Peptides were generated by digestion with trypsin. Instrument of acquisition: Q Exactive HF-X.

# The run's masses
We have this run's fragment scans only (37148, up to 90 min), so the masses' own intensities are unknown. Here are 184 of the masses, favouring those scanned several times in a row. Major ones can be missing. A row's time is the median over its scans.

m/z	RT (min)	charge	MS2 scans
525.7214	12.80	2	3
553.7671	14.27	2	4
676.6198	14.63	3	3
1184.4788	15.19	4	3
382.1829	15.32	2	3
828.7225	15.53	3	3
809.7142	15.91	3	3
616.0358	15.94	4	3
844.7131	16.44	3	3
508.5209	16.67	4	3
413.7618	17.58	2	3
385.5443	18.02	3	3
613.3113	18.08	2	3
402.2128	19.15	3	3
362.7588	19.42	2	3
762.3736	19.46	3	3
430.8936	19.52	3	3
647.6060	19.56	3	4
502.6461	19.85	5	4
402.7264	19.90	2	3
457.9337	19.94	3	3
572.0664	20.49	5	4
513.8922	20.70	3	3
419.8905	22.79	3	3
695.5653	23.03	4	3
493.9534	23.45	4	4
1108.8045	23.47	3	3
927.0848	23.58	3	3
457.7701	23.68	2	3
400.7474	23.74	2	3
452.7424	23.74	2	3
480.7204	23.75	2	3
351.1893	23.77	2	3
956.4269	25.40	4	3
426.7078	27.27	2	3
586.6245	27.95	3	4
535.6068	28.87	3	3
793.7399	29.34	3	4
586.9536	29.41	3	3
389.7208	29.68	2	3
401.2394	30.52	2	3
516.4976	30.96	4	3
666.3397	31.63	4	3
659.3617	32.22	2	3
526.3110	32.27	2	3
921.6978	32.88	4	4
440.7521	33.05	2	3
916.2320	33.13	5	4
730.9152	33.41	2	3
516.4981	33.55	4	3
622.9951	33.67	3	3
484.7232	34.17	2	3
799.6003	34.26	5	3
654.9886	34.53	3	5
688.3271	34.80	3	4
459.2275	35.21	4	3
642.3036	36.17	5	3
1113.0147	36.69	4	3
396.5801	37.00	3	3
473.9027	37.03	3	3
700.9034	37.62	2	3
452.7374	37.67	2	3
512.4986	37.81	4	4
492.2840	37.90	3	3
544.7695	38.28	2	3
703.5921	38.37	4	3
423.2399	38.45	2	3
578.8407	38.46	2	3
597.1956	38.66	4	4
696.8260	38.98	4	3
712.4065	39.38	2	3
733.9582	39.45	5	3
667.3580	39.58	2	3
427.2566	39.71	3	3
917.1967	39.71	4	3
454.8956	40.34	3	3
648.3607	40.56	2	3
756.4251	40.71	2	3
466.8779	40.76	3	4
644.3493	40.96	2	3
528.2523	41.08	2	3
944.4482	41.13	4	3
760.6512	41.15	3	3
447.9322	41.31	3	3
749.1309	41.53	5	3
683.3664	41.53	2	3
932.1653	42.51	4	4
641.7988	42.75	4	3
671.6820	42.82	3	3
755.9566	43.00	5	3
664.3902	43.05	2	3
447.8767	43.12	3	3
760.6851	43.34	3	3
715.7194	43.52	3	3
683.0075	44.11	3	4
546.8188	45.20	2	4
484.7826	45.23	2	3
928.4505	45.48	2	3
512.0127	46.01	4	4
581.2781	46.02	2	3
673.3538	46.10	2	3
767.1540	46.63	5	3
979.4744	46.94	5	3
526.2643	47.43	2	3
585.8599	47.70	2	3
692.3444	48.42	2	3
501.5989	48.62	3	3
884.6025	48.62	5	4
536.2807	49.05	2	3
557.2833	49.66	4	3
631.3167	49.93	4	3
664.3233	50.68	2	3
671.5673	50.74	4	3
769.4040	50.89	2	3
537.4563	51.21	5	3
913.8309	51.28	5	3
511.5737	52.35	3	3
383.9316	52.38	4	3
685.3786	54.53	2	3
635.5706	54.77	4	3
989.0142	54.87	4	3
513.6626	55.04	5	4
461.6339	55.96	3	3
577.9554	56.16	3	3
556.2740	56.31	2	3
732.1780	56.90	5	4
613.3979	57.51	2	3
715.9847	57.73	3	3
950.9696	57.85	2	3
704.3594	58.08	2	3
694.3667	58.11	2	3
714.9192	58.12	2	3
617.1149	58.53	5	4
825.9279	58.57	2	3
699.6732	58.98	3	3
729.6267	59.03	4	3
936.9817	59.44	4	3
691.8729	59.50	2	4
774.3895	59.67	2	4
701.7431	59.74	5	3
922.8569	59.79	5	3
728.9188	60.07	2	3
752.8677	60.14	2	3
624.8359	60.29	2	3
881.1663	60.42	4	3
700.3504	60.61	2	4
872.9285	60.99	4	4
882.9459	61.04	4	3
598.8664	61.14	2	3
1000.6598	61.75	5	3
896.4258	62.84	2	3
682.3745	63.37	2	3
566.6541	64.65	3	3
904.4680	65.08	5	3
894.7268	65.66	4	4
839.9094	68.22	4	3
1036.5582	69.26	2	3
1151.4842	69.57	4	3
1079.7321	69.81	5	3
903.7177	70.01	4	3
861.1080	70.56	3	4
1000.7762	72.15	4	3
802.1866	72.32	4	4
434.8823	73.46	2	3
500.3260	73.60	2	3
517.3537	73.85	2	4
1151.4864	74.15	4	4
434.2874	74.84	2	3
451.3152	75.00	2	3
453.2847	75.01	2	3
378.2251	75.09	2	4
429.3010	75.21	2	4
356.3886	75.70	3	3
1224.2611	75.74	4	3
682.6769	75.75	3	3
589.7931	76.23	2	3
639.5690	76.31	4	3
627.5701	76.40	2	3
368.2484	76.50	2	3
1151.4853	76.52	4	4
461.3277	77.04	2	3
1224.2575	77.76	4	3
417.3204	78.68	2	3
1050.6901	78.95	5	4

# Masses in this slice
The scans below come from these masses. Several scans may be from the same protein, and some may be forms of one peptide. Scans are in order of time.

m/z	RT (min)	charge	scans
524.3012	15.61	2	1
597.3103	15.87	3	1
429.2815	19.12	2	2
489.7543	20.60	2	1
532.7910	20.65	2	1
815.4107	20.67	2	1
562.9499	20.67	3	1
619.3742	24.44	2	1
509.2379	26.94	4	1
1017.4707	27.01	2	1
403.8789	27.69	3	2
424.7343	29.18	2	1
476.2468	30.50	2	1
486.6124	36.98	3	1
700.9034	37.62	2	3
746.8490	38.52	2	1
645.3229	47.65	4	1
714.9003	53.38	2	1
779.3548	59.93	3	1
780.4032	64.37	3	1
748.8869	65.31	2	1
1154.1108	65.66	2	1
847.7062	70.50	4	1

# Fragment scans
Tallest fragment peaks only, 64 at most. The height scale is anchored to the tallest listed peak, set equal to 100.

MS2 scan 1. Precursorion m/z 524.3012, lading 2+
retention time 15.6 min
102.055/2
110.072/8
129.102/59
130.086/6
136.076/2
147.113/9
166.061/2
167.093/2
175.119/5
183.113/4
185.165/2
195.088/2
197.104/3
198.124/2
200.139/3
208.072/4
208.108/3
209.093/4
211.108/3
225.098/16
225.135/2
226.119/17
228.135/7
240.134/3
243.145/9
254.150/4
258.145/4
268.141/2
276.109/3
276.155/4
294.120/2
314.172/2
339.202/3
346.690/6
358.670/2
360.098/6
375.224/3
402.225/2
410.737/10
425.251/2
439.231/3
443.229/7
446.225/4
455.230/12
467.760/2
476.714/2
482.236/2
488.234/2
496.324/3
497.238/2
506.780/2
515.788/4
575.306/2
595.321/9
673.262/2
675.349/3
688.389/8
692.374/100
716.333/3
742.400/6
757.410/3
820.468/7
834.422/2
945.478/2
Peptide: LNKPGVYTR
Estimated probability: 0.99
Runners-up: -
What each peak is: 136.076 immonium Y, 175.119 y1, 200.139 a2, 211.108 b2-NH3, 228.135 b2, 243.145 internal NK, 254.150 internal PGV, 339.202 b3-NH3, 346.690 y6^2, 402.225 y7-NH3^2, 410.737 y7^2, 439.231 y3, 467.760 y8^2, 515.788 precursor-NH3^2, 595.321 y5, 675.349 y6-NH3, 692.374 y6, 820.468 y7

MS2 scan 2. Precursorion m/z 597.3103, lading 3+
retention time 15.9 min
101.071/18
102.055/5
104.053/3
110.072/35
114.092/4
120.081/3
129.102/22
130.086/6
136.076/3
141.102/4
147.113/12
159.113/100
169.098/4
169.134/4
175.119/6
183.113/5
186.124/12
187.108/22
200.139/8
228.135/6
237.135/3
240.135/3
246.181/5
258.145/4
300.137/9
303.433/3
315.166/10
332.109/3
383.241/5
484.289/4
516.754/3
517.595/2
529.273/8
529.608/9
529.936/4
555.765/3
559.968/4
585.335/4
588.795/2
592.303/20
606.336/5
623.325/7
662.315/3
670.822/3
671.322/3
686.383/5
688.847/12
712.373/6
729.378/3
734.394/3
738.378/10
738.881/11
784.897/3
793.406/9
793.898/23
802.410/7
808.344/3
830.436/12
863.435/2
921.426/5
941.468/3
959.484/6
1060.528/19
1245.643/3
Peptide: SVQVMK(cam)TEGSTTTHVK
Estimated probability: 0.90
Runners-up: -
What each peak is: 101.071 immonium Q, 102.055 immonium E, 104.053 immonium M, 110.072 immonium H, 129.102 y1-H2O, 130.086 y1-NH3, 147.113 y1, 159.113 a2, 169.098 b2-H2O, 187.108 b2, 200.139 internal VQ-CO, 228.135 internal VQ, 237.135 internal HV, 246.181 y2, 315.166 b3, 383.241 y3, 484.289 y4, 585.335 y5, 623.325 y11^2, 686.383 y6, 688.847 y12^2, 729.378 y13-H2O^2, 738.378 y13^2, 738.881 y13^2 13C, 793.406 y14-H2O^2, 793.898 y14-NH3^2, 802.410 y14^2, 830.436 y8, 941.468 y9-H2O, 959.484 y9, 1060.528 y10, 1245.643 y11

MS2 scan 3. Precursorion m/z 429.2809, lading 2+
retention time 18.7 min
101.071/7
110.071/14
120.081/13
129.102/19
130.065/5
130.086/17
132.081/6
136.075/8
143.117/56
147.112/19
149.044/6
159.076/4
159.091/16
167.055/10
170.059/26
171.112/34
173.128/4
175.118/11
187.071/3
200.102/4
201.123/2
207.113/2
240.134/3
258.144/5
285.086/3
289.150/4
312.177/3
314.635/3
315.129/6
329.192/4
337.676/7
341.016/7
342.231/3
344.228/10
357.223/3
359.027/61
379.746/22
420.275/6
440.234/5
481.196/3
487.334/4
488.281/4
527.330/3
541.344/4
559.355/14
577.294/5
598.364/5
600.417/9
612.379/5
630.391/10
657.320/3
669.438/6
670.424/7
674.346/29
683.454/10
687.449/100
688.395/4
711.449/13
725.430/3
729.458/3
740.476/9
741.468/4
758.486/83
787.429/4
Peptide: VASLIARK
Estimated probability: 0.85
Runners-up: -
What each peak is: 129.102 y1-H2O, 130.086 y1-NH3, 143.117 a2, 147.112 y1, 159.076 internal AS, 171.112 b2, 173.128 internal SL-CO, 201.123 internal SL, 240.134 b3-H2O, 258.144 b3, 344.228 y6^2, 357.223 y3-NH3, 379.746 y7^2, 420.275 precursor-H2O^2, 487.334 y4, 600.417 y5, 669.438 y6-H2O, 670.424 y6-NH3, 683.454 a7, 687.449 y6, 711.449 b7, 740.476 y7-H2O, 758.486 y7

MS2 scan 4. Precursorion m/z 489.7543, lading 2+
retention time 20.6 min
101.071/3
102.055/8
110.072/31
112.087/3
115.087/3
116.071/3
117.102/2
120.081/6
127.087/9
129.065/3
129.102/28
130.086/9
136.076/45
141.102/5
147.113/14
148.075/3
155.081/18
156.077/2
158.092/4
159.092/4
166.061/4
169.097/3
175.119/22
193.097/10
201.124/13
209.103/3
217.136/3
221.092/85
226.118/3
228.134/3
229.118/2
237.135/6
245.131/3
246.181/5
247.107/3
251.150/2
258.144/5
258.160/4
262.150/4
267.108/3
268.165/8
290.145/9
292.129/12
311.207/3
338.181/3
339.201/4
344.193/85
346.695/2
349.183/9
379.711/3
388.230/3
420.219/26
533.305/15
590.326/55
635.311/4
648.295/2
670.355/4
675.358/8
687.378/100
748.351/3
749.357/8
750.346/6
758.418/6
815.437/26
Peptide: YGAPGLASSR
Estimated probability: 0.99
Runners-up: -
What each peak is: 101.071 internal GA-CO, 112.087 immonium R-NH3, 127.087 internal PG-CO, 129.065 internal GA, 136.076 immonium Y, 141.102 internal AP-CO, 155.081 internal PG, 158.092 y1-NH3, 169.097 internal AP, 175.119 y1, 193.097 a2, 221.092 b2, 226.118 internal GAP, 262.150 y2, 268.165 internal PGL, 292.129 b3, 339.201 internal APGL, 344.193 y7^2, 349.183 y3, 379.711 y8^2, 420.219 y4, 533.305 y5, 590.326 y6, 670.355 y7-NH3, 687.378 y7, 758.418 y8, 815.437 y9

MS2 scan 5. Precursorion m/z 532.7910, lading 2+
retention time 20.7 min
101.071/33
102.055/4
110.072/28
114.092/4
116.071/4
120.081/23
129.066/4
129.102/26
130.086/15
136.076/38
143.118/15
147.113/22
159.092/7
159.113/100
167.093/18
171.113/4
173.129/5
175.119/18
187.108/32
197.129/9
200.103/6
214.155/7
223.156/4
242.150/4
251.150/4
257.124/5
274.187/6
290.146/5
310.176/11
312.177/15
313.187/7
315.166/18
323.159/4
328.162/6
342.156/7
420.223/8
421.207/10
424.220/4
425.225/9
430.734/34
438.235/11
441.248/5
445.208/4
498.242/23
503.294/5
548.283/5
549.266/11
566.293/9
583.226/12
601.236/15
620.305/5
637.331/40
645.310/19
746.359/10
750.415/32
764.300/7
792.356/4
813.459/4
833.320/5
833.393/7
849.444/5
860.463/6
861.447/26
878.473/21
Peptide: SVQLAQQYK
Estimated probability: 0.99
Runners-up: -
What each peak is: 101.071 immonium Q, 129.102 y1-H2O, 130.086 y1-NH3, 136.076 immonium Y, 147.113 y1, 159.113 a2, 187.108 b2, 200.103 internal AQ, 214.155 internal QL-CO, 242.150 internal QL, 257.124 internal QQ, 310.176 y2, 313.187 internal QLA, 315.166 b3, 328.162 internal AQQ, 420.223 y3-H2O, 421.207 y3-NH3, 438.235 y3, 441.248 internal QLAQ, 548.283 y4-H2O, 549.266 y4-NH3, 566.293 y4, 620.305 y5-NH3, 637.331 y5, 750.415 y6, 861.447 y7-NH3, 878.473 y7

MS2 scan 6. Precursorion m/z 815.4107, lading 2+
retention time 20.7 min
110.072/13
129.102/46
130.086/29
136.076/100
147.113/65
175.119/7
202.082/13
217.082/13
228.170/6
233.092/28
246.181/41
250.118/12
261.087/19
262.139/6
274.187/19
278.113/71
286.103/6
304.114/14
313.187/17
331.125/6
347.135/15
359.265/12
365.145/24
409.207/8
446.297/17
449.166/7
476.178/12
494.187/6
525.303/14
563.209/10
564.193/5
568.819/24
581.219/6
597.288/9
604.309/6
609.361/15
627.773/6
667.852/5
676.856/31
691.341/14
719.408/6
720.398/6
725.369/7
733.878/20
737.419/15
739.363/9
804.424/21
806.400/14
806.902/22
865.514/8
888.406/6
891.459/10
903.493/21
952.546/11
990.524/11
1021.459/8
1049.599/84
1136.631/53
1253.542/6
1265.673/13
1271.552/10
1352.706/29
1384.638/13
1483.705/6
Peptide: YNSESPSKQYSLVK
Estimated probability: 0.99
Runners-up: -
What each peak is: 129.102 y1-H2O, 130.086 y1-NH3, 136.076 immonium Y, 147.113 y1, 202.082 internal NS, 217.082 internal SE, 228.170 y2-H2O, 246.181 y2, 250.118 a2, 261.087 b2-NH3, 278.113 b2, 286.103 internal SES-H2O, 304.114 internal SES, 313.187 internal PSK, 331.125 internal NSE, 347.135 b3-H2O, 359.265 y3, 365.145 b3, 446.297 y4, 476.178 b4-H2O, 494.187 b4, 525.303 y9^2, 563.209 b5-H2O, 564.193 b5-NH3, 568.819 y10^2, 581.219 b5, 604.309 internal PSKQY, 609.361 y5, 627.773 b11-NH3^2, 667.852 y12-H2O^2, 676.856 y12^2, 691.341 internal PSKQYS, 719.408 y6-H2O, 720.398 y6-NH3, 725.369 y13-NH3^2, 733.878 y13^2, 737.419 y6, 806.400 precursor-H2O^2, 806.902 precursor-NH3^2, 865.514 y7, 952.546 y8, 1021.459 b9, 1049.599 y9, 1136.631 y10, 1253.542 b11-H2O, 1265.673 y11, 1271.552 b11, 1352.706 y12, 1384.638 b12, 1483.705 b13

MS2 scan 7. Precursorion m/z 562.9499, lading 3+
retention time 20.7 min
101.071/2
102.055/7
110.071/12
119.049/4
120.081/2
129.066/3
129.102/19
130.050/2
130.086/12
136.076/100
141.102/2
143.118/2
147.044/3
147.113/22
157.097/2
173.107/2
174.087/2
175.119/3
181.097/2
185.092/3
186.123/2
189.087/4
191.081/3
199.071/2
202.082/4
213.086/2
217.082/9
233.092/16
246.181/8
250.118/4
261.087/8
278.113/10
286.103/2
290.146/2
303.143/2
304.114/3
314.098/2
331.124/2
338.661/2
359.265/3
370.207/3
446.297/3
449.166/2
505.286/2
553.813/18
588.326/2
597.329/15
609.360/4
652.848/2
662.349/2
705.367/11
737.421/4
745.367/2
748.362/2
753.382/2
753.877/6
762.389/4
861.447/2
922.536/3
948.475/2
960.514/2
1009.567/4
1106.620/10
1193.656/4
Against scan 6, the neutral mass is about 57.02 Da heavier. Shared peaks include that scan's b2, y1, y2, y3, y4, y5 and y6. Moved by the same mass, divided by the ion's charge: scan 6's y7 to 922.536, y8 to 1009.567, y9 to 1106.620, y9^2 to 553.813, y10 to 1193.656.
Peptide: YNSESPSK(cam)QYSLVK
Estimated probability: 0.90
Runners-up: -
What each peak is: 101.071 immonium Q, 102.055 immonium E, 129.102 y1-H2O, 130.086 y1-NH3, 136.076 immonium Y, 147.113 y1, 157.097 internal SP-CO, 174.087 internal NS-CO, 185.092 internal SP, 189.087 internal SE-CO, 199.071 internal SE-H2O, 202.082 internal NS, 217.082 internal SE, 246.181 y2, 250.118 a2, 261.087 b2-NH3, 278.113 b2, 286.103 internal SES-H2O, 304.114 internal SES, 331.124 internal NSE, 359.265 y3, 370.207 internal PSK(cam), 446.297 y4, 505.286 y8^2, 553.813 y9^2, 588.326 y10-H2O^2, 597.329 y10^2, 609.360 y5, 652.848 y11-H2O^2, 705.367 y12^2, 737.421 y6, 748.362 internal PSK(cam)QYS, 753.382 y13-H2O^2, 753.877 y13-NH3^2, 762.389 y13^2, 922.536 y7, 1009.567 y8, 1106.620 y9, 1193.656 y10

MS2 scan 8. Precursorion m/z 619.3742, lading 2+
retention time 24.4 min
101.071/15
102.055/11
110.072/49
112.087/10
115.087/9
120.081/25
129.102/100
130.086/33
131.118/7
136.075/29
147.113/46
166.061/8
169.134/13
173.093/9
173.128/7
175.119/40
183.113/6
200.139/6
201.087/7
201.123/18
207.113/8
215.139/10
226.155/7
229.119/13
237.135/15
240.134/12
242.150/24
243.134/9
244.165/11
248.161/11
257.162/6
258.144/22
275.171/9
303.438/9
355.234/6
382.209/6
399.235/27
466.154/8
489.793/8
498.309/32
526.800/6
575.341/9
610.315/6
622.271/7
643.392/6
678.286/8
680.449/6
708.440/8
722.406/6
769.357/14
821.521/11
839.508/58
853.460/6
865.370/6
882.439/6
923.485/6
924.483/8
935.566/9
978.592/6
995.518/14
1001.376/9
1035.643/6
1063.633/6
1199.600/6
Peptide: LERPVILNQR
Estimated probability: 0.99
Runners-up: -
What each peak is: 101.071 immonium Q, 102.055 immonium E, 112.087 immonium R-NH3, 175.119 y1, 215.139 a2, 243.134 b2, 382.209 b3-NH3, 399.235 b3, 489.793 y8-NH3^2, 498.309 y8^2, 643.392 y5, 680.449 a6, 708.440 b6, 821.521 b7, 839.508 y7, 935.566 b8, 978.592 y8-NH3, 1063.633 b9

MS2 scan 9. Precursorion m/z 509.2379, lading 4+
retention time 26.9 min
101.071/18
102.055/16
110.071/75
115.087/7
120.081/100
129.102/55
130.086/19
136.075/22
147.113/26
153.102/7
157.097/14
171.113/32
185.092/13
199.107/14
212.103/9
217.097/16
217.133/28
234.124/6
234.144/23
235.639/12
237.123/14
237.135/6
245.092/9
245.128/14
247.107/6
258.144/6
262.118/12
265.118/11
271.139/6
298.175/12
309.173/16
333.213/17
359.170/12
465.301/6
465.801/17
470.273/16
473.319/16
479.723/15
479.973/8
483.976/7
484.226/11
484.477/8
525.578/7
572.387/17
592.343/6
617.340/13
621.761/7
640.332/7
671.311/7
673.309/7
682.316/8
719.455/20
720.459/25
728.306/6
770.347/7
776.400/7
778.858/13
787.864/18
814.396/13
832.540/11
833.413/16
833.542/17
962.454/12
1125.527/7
Peptide: TPFNPNHTYESEFHVSK
Estimated probability: 0.99
Runners-up: -
What each peak is: 102.055 immonium E, 110.071 immonium H, 120.081 immonium F, 129.102 y1-H2O, 130.086 y1-NH3, 136.075 immonium Y, 147.113 y1, 171.113 a2, 199.107 b2, 212.103 internal NP, 217.133 internal PF-CO, 234.124 internal FN-CO, 234.144 y2, 235.639 y4^2, 237.123 internal TY-CO, 237.135 internal HV, 245.128 internal PF, 247.107 internal TY-H2O, 262.118 internal FN, 265.118 internal TY, 309.173 y5^2, 333.213 y3, 359.170 internal PFN, 470.273 y4, 483.976 y16^4, 484.226 y16^4 13C, 484.477 y16^4 13C2, 525.578 y13^3, 617.340 y5, 671.311 b6, 673.309 y11-H2O^2, 682.316 y11^2, 778.858 y13-H2O^2, 787.864 y13^2, 833.413 y7, 962.454 y8, 1125.527 y9

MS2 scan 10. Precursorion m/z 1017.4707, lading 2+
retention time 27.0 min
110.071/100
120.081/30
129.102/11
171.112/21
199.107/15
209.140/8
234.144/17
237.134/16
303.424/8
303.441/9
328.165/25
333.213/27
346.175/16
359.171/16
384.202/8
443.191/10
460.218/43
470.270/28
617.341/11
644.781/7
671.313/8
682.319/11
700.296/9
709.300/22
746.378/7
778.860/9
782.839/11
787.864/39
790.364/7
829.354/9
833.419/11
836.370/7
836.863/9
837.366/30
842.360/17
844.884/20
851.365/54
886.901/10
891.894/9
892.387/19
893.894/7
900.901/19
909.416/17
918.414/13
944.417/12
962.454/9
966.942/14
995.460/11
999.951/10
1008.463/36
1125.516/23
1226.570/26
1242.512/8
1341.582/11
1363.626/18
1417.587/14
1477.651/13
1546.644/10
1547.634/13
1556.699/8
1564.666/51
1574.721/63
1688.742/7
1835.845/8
Same neutral mass as scan 9, in a different charge state and at about the same time. Recurring here: that scan's y3, y4, y5, y7, y8, y9, y11^2 and y13^2.
Peptide: TPFNPNHTYESEFHVSK
Estimated probability: 0.99
Runners-up: -
What each peak is: 110.071 immonium H, 120.081 immonium F, 129.102 y1-H2O, 171.112 a2, 199.107 b2, 209.140 internal HV-CO, 234.144 y2, 237.134 internal HV, 328.165 b3-H2O, 333.213 y3, 346.175 b3, 359.171 internal PFN, 384.202 internal FHV, 443.191 b4-NH3, 460.218 b4, 470.270 y4, 617.341 y5, 644.781 b11^2, 671.313 b6, 682.319 y11^2, 700.296 b12-H2O^2, 709.300 b12^2, 746.378 y6, 778.860 y13-H2O^2, 782.839 b13^2, 787.864 y13^2, 790.364 b7-H2O, 833.419 y7, 836.370 y14-NH3^2, 842.360 b14-H2O^2, 844.884 y14^2, 851.365 b14^2, 891.894 b15-H2O^2, 892.387 b8-NH3, 900.901 b15^2, 909.416 b8, 918.414 y15^2, 944.417 b16^2, 962.454 y8, 966.942 y16^2, 1008.463 precursor-H2O^2, 1125.516 y9, 1226.570 y10, 1363.626 y11, 1417.587 b12, 1477.651 y12, 1546.644 b13-H2O, 1547.634 b13-NH3, 1556.699 y13-H2O, 1564.666 b13, 1574.721 y13, 1688.742 y14, 1835.845 y15

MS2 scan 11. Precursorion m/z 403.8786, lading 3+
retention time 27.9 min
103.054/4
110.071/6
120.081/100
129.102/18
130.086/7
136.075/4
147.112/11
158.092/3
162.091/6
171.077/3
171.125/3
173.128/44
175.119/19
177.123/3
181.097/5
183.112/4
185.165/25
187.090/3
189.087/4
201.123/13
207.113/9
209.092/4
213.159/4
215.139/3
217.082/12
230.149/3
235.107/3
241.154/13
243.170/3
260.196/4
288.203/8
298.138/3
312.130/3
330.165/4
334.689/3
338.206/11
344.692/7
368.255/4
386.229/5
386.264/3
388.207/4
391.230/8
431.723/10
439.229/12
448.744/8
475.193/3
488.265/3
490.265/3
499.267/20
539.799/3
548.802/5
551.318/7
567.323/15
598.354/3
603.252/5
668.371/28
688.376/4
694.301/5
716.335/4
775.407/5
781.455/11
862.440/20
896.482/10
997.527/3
Peptide: FSISSHYQLK
Estimated probability: 0.99
Runners-up: -
What each peak is: 110.071 immonium H, 120.081 immonium F, 129.102 y1-H2O, 130.086 y1-NH3, 136.075 immonium Y, 147.112 y1, 207.113 a2, 235.107 b2, 243.170 y2-NH3, 260.196 y2, 312.130 internal SSH, 344.692 y5^2, 388.207 y6^2, 431.723 y7^2, 475.193 internal SSHY, 488.265 y8^2, 551.318 y4, 688.376 y5, 775.407 y6, 862.440 y7

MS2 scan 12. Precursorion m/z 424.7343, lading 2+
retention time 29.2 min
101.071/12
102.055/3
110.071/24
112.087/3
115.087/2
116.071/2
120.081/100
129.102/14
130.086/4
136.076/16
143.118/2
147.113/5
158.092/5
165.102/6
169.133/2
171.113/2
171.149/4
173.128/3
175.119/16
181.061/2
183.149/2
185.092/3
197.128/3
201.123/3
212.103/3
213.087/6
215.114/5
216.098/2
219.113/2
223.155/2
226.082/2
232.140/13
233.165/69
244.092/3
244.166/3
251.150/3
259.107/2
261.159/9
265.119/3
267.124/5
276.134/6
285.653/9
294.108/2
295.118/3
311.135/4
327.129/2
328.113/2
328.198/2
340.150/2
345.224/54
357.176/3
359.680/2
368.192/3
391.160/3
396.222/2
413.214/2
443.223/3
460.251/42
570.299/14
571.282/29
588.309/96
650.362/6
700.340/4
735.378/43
Peptide: LFQDLGR
Estimated probability: 0.95
Runners-up: -
What each peak is: 101.071 immonium Q, 112.087 immonium R-NH3, 120.081 immonium F, 143.118 internal LG-CO, 158.092 y1-NH3, 171.113 internal LG, 175.119 y1, 215.114 y2-NH3, 216.098 internal QD-CO, 232.140 y2, 233.165 a2, 244.092 internal QD, 261.159 b2, 276.134 internal FQ, 285.653 y5-H2O^2, 328.198 y3-NH3, 345.224 y3, 357.176 internal QDL, 359.680 y6-NH3^2, 368.192 y6^2, 391.160 internal FQD, 443.223 y4-NH3, 460.251 y4, 570.299 y5-H2O, 571.282 y5-NH3, 588.309 y5, 735.378 y6

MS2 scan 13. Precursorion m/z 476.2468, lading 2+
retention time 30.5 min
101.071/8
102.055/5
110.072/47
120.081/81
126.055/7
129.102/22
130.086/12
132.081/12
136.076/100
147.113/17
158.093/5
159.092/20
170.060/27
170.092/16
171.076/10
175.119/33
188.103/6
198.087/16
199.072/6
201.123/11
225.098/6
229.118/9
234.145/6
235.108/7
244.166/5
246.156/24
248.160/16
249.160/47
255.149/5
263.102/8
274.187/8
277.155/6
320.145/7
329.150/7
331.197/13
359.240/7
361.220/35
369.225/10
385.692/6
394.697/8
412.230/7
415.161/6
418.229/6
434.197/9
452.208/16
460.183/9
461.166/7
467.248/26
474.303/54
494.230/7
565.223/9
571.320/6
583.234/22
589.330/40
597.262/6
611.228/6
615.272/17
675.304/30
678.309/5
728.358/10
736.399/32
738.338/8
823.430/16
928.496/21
Peptide: QSFDLSVR
Estimated probability: 0.99
Runners-up: -
What each peak is: 101.071 a1, 120.081 immonium F, 158.093 y1-NH3, 175.119 y1, 188.103 a2, 198.087 b2-H2O, 199.072 b2-NH3, 274.187 y2, 361.220 y3, 460.183 b4-H2O, 461.166 b4-NH3, 467.248 precursor-H2O^2, 474.303 y4, 571.320 y5-H2O, 589.330 y5, 678.309 b6, 736.399 y6, 823.430 y7

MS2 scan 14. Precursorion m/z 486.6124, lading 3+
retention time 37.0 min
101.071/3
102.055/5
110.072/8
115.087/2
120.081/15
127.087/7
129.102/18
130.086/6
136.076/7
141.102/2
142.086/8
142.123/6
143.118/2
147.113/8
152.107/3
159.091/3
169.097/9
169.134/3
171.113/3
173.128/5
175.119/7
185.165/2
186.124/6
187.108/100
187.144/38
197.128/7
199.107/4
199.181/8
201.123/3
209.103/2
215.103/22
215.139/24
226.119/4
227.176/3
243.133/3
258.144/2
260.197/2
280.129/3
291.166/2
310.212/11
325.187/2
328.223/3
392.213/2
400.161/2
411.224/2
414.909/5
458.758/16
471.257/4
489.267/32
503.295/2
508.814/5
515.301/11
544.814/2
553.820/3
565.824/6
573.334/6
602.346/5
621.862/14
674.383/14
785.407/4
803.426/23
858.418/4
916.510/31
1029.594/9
Peptide: DVLTIIEK(cam)PTGSK
Estimated probability: 0.90
Runners-up: -
What each peak is: 102.055 immonium E, 129.102 y1-H2O, 130.086 y1-NH3, 147.113 y1, 171.113 internal PT-CO, 187.108 a2, 187.144 internal LT-CO, 197.128 internal LT-H2O, 199.107 internal PT, 199.181 internal II-CO, 215.103 b2, 215.139 internal LT, 227.176 internal II, 243.133 internal IE, 291.166 y3, 310.212 internal LTI-H2O, 328.223 internal LTI, 392.213 y4, 411.224 b4-H2O, 458.758 y8^2, 471.257 y5-H2O, 489.267 y5, 515.301 y9^2, 565.824 y10^2, 674.383 y6, 803.426 y7, 916.510 y8, 1029.594 y9

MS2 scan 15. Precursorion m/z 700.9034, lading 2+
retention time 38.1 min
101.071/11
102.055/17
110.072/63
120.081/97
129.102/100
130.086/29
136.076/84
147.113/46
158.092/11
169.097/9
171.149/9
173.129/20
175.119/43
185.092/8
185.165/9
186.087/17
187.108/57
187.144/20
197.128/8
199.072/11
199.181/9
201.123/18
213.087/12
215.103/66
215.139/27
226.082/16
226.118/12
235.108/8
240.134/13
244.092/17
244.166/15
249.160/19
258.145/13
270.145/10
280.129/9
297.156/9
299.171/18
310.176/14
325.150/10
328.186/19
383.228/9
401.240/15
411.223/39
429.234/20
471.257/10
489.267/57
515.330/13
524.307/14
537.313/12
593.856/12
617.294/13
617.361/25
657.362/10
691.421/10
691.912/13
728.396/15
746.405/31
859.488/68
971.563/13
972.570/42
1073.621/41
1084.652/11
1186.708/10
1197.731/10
Against scan 14, this peptide measures about 57.02 Da lighter. Recurring here: that scan's b2, y1 and y5. Shifted by that mass, divided by the ion's charge: scan 14's y6 to 617.361, y7 to 746.405, y8 to 859.488, y9 to 972.570, y10^2 to 537.313.
Peptide: DVLTIIEKPTGSK
Estimated probability: 0.99
Runners-up: -
What each peak is: 102.055 immonium E, 129.102 y1-H2O, 130.086 y1-NH3, 147.113 y1, 187.108 a2, 187.144 internal LT-CO, 197.128 internal LT-H2O, 215.103 b2, 215.139 internal LT, 240.134 internal EK-H2O, 258.145 internal EK, 310.176 b3-H2O, 328.186 b3, 401.240 a4, 411.223 b4-H2O, 429.234 b4, 471.257 y5-H2O, 489.267 y5, 524.307 b5-H2O, 537.313 y10^2, 593.856 y11^2, 617.361 y6, 728.396 y7-H2O, 746.405 y7, 859.488 y8, 972.570 y9, 1073.621 y10, 1186.708 y11

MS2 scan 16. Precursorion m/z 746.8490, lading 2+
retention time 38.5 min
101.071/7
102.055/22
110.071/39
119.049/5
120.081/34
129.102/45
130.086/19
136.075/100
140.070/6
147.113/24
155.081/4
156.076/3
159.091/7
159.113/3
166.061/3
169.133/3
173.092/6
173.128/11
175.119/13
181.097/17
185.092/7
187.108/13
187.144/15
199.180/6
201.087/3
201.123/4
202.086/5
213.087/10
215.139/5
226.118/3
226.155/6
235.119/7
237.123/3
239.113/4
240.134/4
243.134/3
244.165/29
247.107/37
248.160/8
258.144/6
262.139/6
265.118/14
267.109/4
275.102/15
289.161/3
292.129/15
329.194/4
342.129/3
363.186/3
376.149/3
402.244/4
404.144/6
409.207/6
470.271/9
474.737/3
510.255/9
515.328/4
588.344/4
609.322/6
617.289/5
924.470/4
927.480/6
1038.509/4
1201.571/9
Peptide: YQYNTDVVFDTK
Estimated probability: 0.99
Runners-up: -
What each peak is: 101.071 immonium Q, 120.081 immonium F, 129.102 y1-H2O, 130.086 y1-NH3, 136.075 immonium Y, 147.113 y1, 248.160 y2, 275.102 b2-NH3, 292.129 b2, 363.186 y3, 510.255 y4, 609.322 y5, 924.470 y8, 1038.509 y9, 1201.571 y10

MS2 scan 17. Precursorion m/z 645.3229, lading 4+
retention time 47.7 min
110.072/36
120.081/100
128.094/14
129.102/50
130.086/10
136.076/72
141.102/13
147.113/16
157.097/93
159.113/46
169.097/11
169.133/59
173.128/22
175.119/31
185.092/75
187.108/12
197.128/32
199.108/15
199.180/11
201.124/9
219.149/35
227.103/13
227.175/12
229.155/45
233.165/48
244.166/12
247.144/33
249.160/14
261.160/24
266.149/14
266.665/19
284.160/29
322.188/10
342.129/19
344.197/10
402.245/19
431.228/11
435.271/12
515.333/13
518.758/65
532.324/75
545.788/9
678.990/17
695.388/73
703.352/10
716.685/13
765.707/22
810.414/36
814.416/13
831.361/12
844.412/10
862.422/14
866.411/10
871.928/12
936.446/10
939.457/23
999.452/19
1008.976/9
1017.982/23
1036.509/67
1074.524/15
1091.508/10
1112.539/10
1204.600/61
Peptide: SPVFLYEDHTGKPAPEDYPLFR
Estimated probability: 0.99
Runners-up: -
What each peak is: 110.072 immonium H, 120.081 immonium F, 136.076 immonium Y, 141.102 internal PA-CO, 157.097 a2, 169.097 internal PA, 169.133 internal PV-CO, 175.119 y1, 185.092 b2, 197.128 internal PV, 199.108 internal PE-CO, 219.149 internal VF-CO, 227.103 internal PE, 233.165 internal FL-CO, 247.144 internal VF, 261.160 internal FL, 266.149 b3-H2O, 266.665 y4^2, 284.160 b3, 322.188 y2, 342.129 internal PED, 344.197 internal PVF, 431.228 b4, 435.271 y3, 518.758 y8^2, 532.324 y4, 678.990 y17^3, 695.388 y5, 716.685 y18^3, 765.707 y19^3, 810.414 y6, 814.416 y14^2, 871.928 y15^2, 936.446 y16^2, 939.457 y7, 1008.976 y17-H2O^2, 1017.982 y17^2, 1036.509 y8, 1074.524 y18^2, 1204.600 y10

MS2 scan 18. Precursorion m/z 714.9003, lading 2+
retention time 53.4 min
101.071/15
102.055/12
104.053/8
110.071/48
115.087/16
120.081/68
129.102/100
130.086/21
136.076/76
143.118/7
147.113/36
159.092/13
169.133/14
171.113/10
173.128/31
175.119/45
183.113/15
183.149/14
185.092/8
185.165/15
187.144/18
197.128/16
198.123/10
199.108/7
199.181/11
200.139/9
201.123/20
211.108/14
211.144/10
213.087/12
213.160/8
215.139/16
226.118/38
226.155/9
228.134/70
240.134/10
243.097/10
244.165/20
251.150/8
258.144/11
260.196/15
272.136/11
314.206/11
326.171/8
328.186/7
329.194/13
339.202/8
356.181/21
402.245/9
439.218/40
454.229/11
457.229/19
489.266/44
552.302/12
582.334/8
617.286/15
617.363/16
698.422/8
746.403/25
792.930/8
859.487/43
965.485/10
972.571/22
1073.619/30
Relative to scan 15, this peptide measures about 27.99 Da heavier. The peaks in common include that scan's y1, y5, y6, y7, y8, y9 and y10. Shifted by that mass: scan 15's b2 to 243.097, b3 to 356.181, b4 to 457.229.
Peptide: (fo)-DVLTIIEKPTGSK
Estimated probability: 0.80
Runners-up: -
What each peak is: 102.055 immonium E, 129.102 y1-H2O, 130.086 y1-NH3, 147.113 y1, 243.097 b2, 314.206 internal VLT, 328.186 a3, 356.181 b3, 439.218 b4-H2O, 457.229 b4, 489.266 y5, 552.302 b5-H2O, 617.363 y6, 746.403 y7, 859.487 y8, 972.571 y9, 1073.619 y10

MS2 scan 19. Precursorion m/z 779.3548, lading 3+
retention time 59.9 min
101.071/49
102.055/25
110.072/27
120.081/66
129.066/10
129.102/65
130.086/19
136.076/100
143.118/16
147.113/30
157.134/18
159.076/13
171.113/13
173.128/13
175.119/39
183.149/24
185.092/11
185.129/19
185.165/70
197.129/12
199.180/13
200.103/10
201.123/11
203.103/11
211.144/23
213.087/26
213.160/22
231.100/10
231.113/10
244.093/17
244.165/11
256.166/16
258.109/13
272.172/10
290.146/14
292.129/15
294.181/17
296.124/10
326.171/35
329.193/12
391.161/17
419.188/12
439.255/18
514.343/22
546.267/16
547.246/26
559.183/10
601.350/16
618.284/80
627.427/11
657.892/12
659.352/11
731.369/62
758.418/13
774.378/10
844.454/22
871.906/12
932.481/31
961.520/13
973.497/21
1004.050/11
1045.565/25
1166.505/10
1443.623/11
Peptide: VIQFDQYFEDNYDLHDFK
Estimated probability: 0.90
Runners-up: -
What each peak is: 101.071 immonium Q, 102.055 immonium E, 110.072 immonium H, 120.081 immonium F, 129.102 y1-H2O, 130.086 y1-NH3, 136.076 immonium Y, 147.113 y1, 185.165 a2, 213.160 b2, 294.181 y2, 391.161 internal QFD, 546.267 y4, 659.352 y5, 731.369 b6, 774.378 y6, 1166.505 y9

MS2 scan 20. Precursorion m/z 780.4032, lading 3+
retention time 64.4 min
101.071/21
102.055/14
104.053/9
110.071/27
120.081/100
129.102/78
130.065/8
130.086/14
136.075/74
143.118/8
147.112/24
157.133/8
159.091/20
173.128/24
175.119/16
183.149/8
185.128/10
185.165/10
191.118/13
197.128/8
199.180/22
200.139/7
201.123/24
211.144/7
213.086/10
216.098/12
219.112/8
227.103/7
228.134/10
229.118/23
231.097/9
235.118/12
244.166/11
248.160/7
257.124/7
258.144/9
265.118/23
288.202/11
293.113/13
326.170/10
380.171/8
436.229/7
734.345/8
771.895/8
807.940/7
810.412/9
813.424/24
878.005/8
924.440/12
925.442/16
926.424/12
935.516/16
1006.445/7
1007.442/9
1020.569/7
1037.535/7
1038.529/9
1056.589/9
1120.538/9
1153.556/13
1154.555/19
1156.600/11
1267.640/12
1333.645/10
Peptide: LDLNLGAQATWTELPW(diox)LHTK
Estimated probability: 0.35
Runners-up: -
What each peak is: 101.071 immonium Q, 102.055 immonium E, 110.071 immonium H, 129.102 y1-H2O, 130.086 y1-NH3, 147.112 y1, 159.091 immonium W, 201.123 a2, 229.118 b2, 248.160 y2, 257.124 internal GAQ, 813.424 y6, 1037.535 y8-H2O, 1038.529 y8-NH3, 1156.600 y9, 1267.640 b12-NH3

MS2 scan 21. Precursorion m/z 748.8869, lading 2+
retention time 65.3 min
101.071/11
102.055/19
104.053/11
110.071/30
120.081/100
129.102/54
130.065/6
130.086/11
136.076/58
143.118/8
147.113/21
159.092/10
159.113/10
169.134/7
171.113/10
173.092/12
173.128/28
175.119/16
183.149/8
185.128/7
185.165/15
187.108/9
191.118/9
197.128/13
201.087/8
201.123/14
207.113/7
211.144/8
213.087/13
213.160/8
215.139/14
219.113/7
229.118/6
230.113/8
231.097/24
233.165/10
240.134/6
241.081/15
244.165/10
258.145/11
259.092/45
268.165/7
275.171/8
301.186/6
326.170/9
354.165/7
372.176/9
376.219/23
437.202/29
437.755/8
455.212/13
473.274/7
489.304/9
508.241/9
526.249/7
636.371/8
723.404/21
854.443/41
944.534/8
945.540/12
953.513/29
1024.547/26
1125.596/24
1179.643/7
Peptide: EELTAVMSFLTQK
Estimated probability: 0.99
Runners-up: -
What each peak is: 101.071 immonium Q, 102.055 a1, 104.053 immonium M, 120.081 immonium F, 129.102 y1-H2O, 130.086 y1-NH3, 143.118 internal AV-CO, 147.113 y1, 171.113 internal AV, 173.092 internal TA, 197.128 internal LT-H2O, 215.139 internal LT, 230.113 internal TQ, 231.097 a2, 241.081 b2-H2O, 258.145 y2-NH3, 259.092 b2, 275.171 y2, 354.165 b3-H2O, 372.176 b3, 376.219 y3, 455.212 b4-H2O, 489.304 y4, 526.249 b5-H2O, 636.371 y5, 723.404 y6, 854.443 y7, 953.513 y8, 1024.547 y9, 1125.596 y10

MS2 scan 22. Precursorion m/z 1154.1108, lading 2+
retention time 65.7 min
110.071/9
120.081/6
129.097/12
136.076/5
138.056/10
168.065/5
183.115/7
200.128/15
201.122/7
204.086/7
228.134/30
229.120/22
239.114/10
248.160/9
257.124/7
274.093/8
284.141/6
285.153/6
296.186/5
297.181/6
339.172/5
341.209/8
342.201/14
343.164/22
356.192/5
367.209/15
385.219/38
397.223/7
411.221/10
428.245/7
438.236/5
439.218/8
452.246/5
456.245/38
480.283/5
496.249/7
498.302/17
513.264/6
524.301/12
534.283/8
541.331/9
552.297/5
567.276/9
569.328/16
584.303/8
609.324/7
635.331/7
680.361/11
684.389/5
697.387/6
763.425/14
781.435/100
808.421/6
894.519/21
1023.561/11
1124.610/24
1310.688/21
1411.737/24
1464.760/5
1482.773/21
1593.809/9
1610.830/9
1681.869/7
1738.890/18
Peptide: LDLNLGAQATWTELPWLHTK
Estimated probability: 0.99
Runners-up: -
What each peak is: 110.071 immonium H, 201.122 a2, 228.134 internal LN, 229.120 b2, 239.114 internal HT, 248.160 y2, 257.124 internal GAQ, 284.141 internal PW, 285.153 internal NLG, 342.201 b3, 343.164 internal DLN, 356.192 internal NLGA, 367.209 y3-H2O, 385.219 y3, 397.223 internal LPW, 438.236 b4-H2O, 439.218 b4-NH3, 456.245 b4, 498.302 y4, 534.283 internal PWLH, 541.331 a5, 552.297 b5-NH3, 569.328 b5, 609.324 b6-NH3, 635.331 internal PWLHT, 680.361 b7-NH3, 684.389 y5, 697.387 b7, 763.425 y6-H2O, 781.435 y6, 808.421 b8-NH3, 894.519 y7, 1023.561 y8, 1124.610 y9, 1310.688 y10, 1411.737 y11, 1464.760 y12-H2O, 1482.773 y12, 1593.809 y13-NH3, 1610.830 y13, 1681.869 y14, 1738.890 y15

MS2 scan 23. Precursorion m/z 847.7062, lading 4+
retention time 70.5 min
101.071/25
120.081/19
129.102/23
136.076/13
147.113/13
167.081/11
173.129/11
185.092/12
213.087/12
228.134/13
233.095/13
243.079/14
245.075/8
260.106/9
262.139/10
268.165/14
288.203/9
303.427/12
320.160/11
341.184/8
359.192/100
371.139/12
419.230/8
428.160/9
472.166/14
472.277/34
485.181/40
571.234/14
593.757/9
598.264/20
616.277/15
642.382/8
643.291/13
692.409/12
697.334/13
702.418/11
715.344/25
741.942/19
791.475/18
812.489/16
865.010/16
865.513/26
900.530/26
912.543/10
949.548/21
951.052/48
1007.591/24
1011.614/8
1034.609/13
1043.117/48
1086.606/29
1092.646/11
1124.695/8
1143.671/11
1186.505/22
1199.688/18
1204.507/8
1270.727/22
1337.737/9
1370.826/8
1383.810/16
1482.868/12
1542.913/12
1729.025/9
Peptide: EMQGGLVGSDETVALTAFVVIALHHGLAVLPDK
Estimated probability: 0.99
Runners-up: -
What each peak is: 101.071 immonium Q, 120.081 immonium F, 129.102 y1-H2O, 147.113 y1, 185.092 internal PD-CO, 213.087 internal PD, 228.134 internal GGL, 233.095 a2, 243.079 b2-H2O, 245.075 internal DE, 260.106 internal MQ, 262.139 y2, 320.160 internal TAF, 341.184 y3-H2O, 359.192 y3, 371.139 b3-H2O, 419.230 internal TAFV, 428.160 b4-H2O, 472.277 y4, 485.181 b5-H2O, 598.264 b6-H2O, 616.277 b6, 642.382 y6, 692.409 y13^2, 697.334 b7-H2O, 715.344 b7, 741.942 y14^2, 791.475 y15^2, 812.489 y8, 865.010 y16^2, 865.513 y16^2 13C, 900.530 y17^2, 949.548 y9, 951.052 y18^2, 1007.591 y19^2, 1034.609 y20-NH3^2, 1043.117 y20^2, 1086.606 y10, 1092.646 y21^2, 1186.505 b12-H2O, 1199.688 y11, 1204.507 b12, 1270.727 y12, 1383.810 y13, 1482.868 y14, 1729.025 y16

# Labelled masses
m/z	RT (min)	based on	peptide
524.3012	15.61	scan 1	LNKPGVYTR
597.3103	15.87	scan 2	SVQVMK(cam)TEGSTTTHVK
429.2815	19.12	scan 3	VASLIARK
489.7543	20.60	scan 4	YGAPGLASSR
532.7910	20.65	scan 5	SVQLAQQYK
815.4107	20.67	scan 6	YNSESPSKQYSLVK
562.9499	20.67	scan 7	YNSESPSK(cam)QYSLVK
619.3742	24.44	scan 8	LERPVILNQR
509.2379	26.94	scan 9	TPFNPNHTYESEFHVSK
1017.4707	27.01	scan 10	TPFNPNHTYESEFHVSK
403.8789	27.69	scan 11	FSISSHYQLK
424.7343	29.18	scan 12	LFQDLGR
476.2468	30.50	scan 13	QSFDLSVR
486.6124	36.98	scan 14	DVLTIIEK(cam)PTGSK
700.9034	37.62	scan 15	DVLTIIEKPTGSK
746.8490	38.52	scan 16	YQYNTDVVFDTK
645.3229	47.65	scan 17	SPVFLYEDHTGKPAPEDYPLFR
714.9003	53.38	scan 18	(fo)-DVLTIIEKPTGSK (uncertain)
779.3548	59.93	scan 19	VIQFDQYFEDNYDLHDFK
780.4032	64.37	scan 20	LDLNLGAQATWTELPW(diox)LHTK (only a guess)
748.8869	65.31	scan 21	EELTAVMSFLTQK
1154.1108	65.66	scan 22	LDLNLGAQATWTELPWLHTK
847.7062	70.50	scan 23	EMQGGLVGSDETVALTAFVVIALHHGLAVLPDK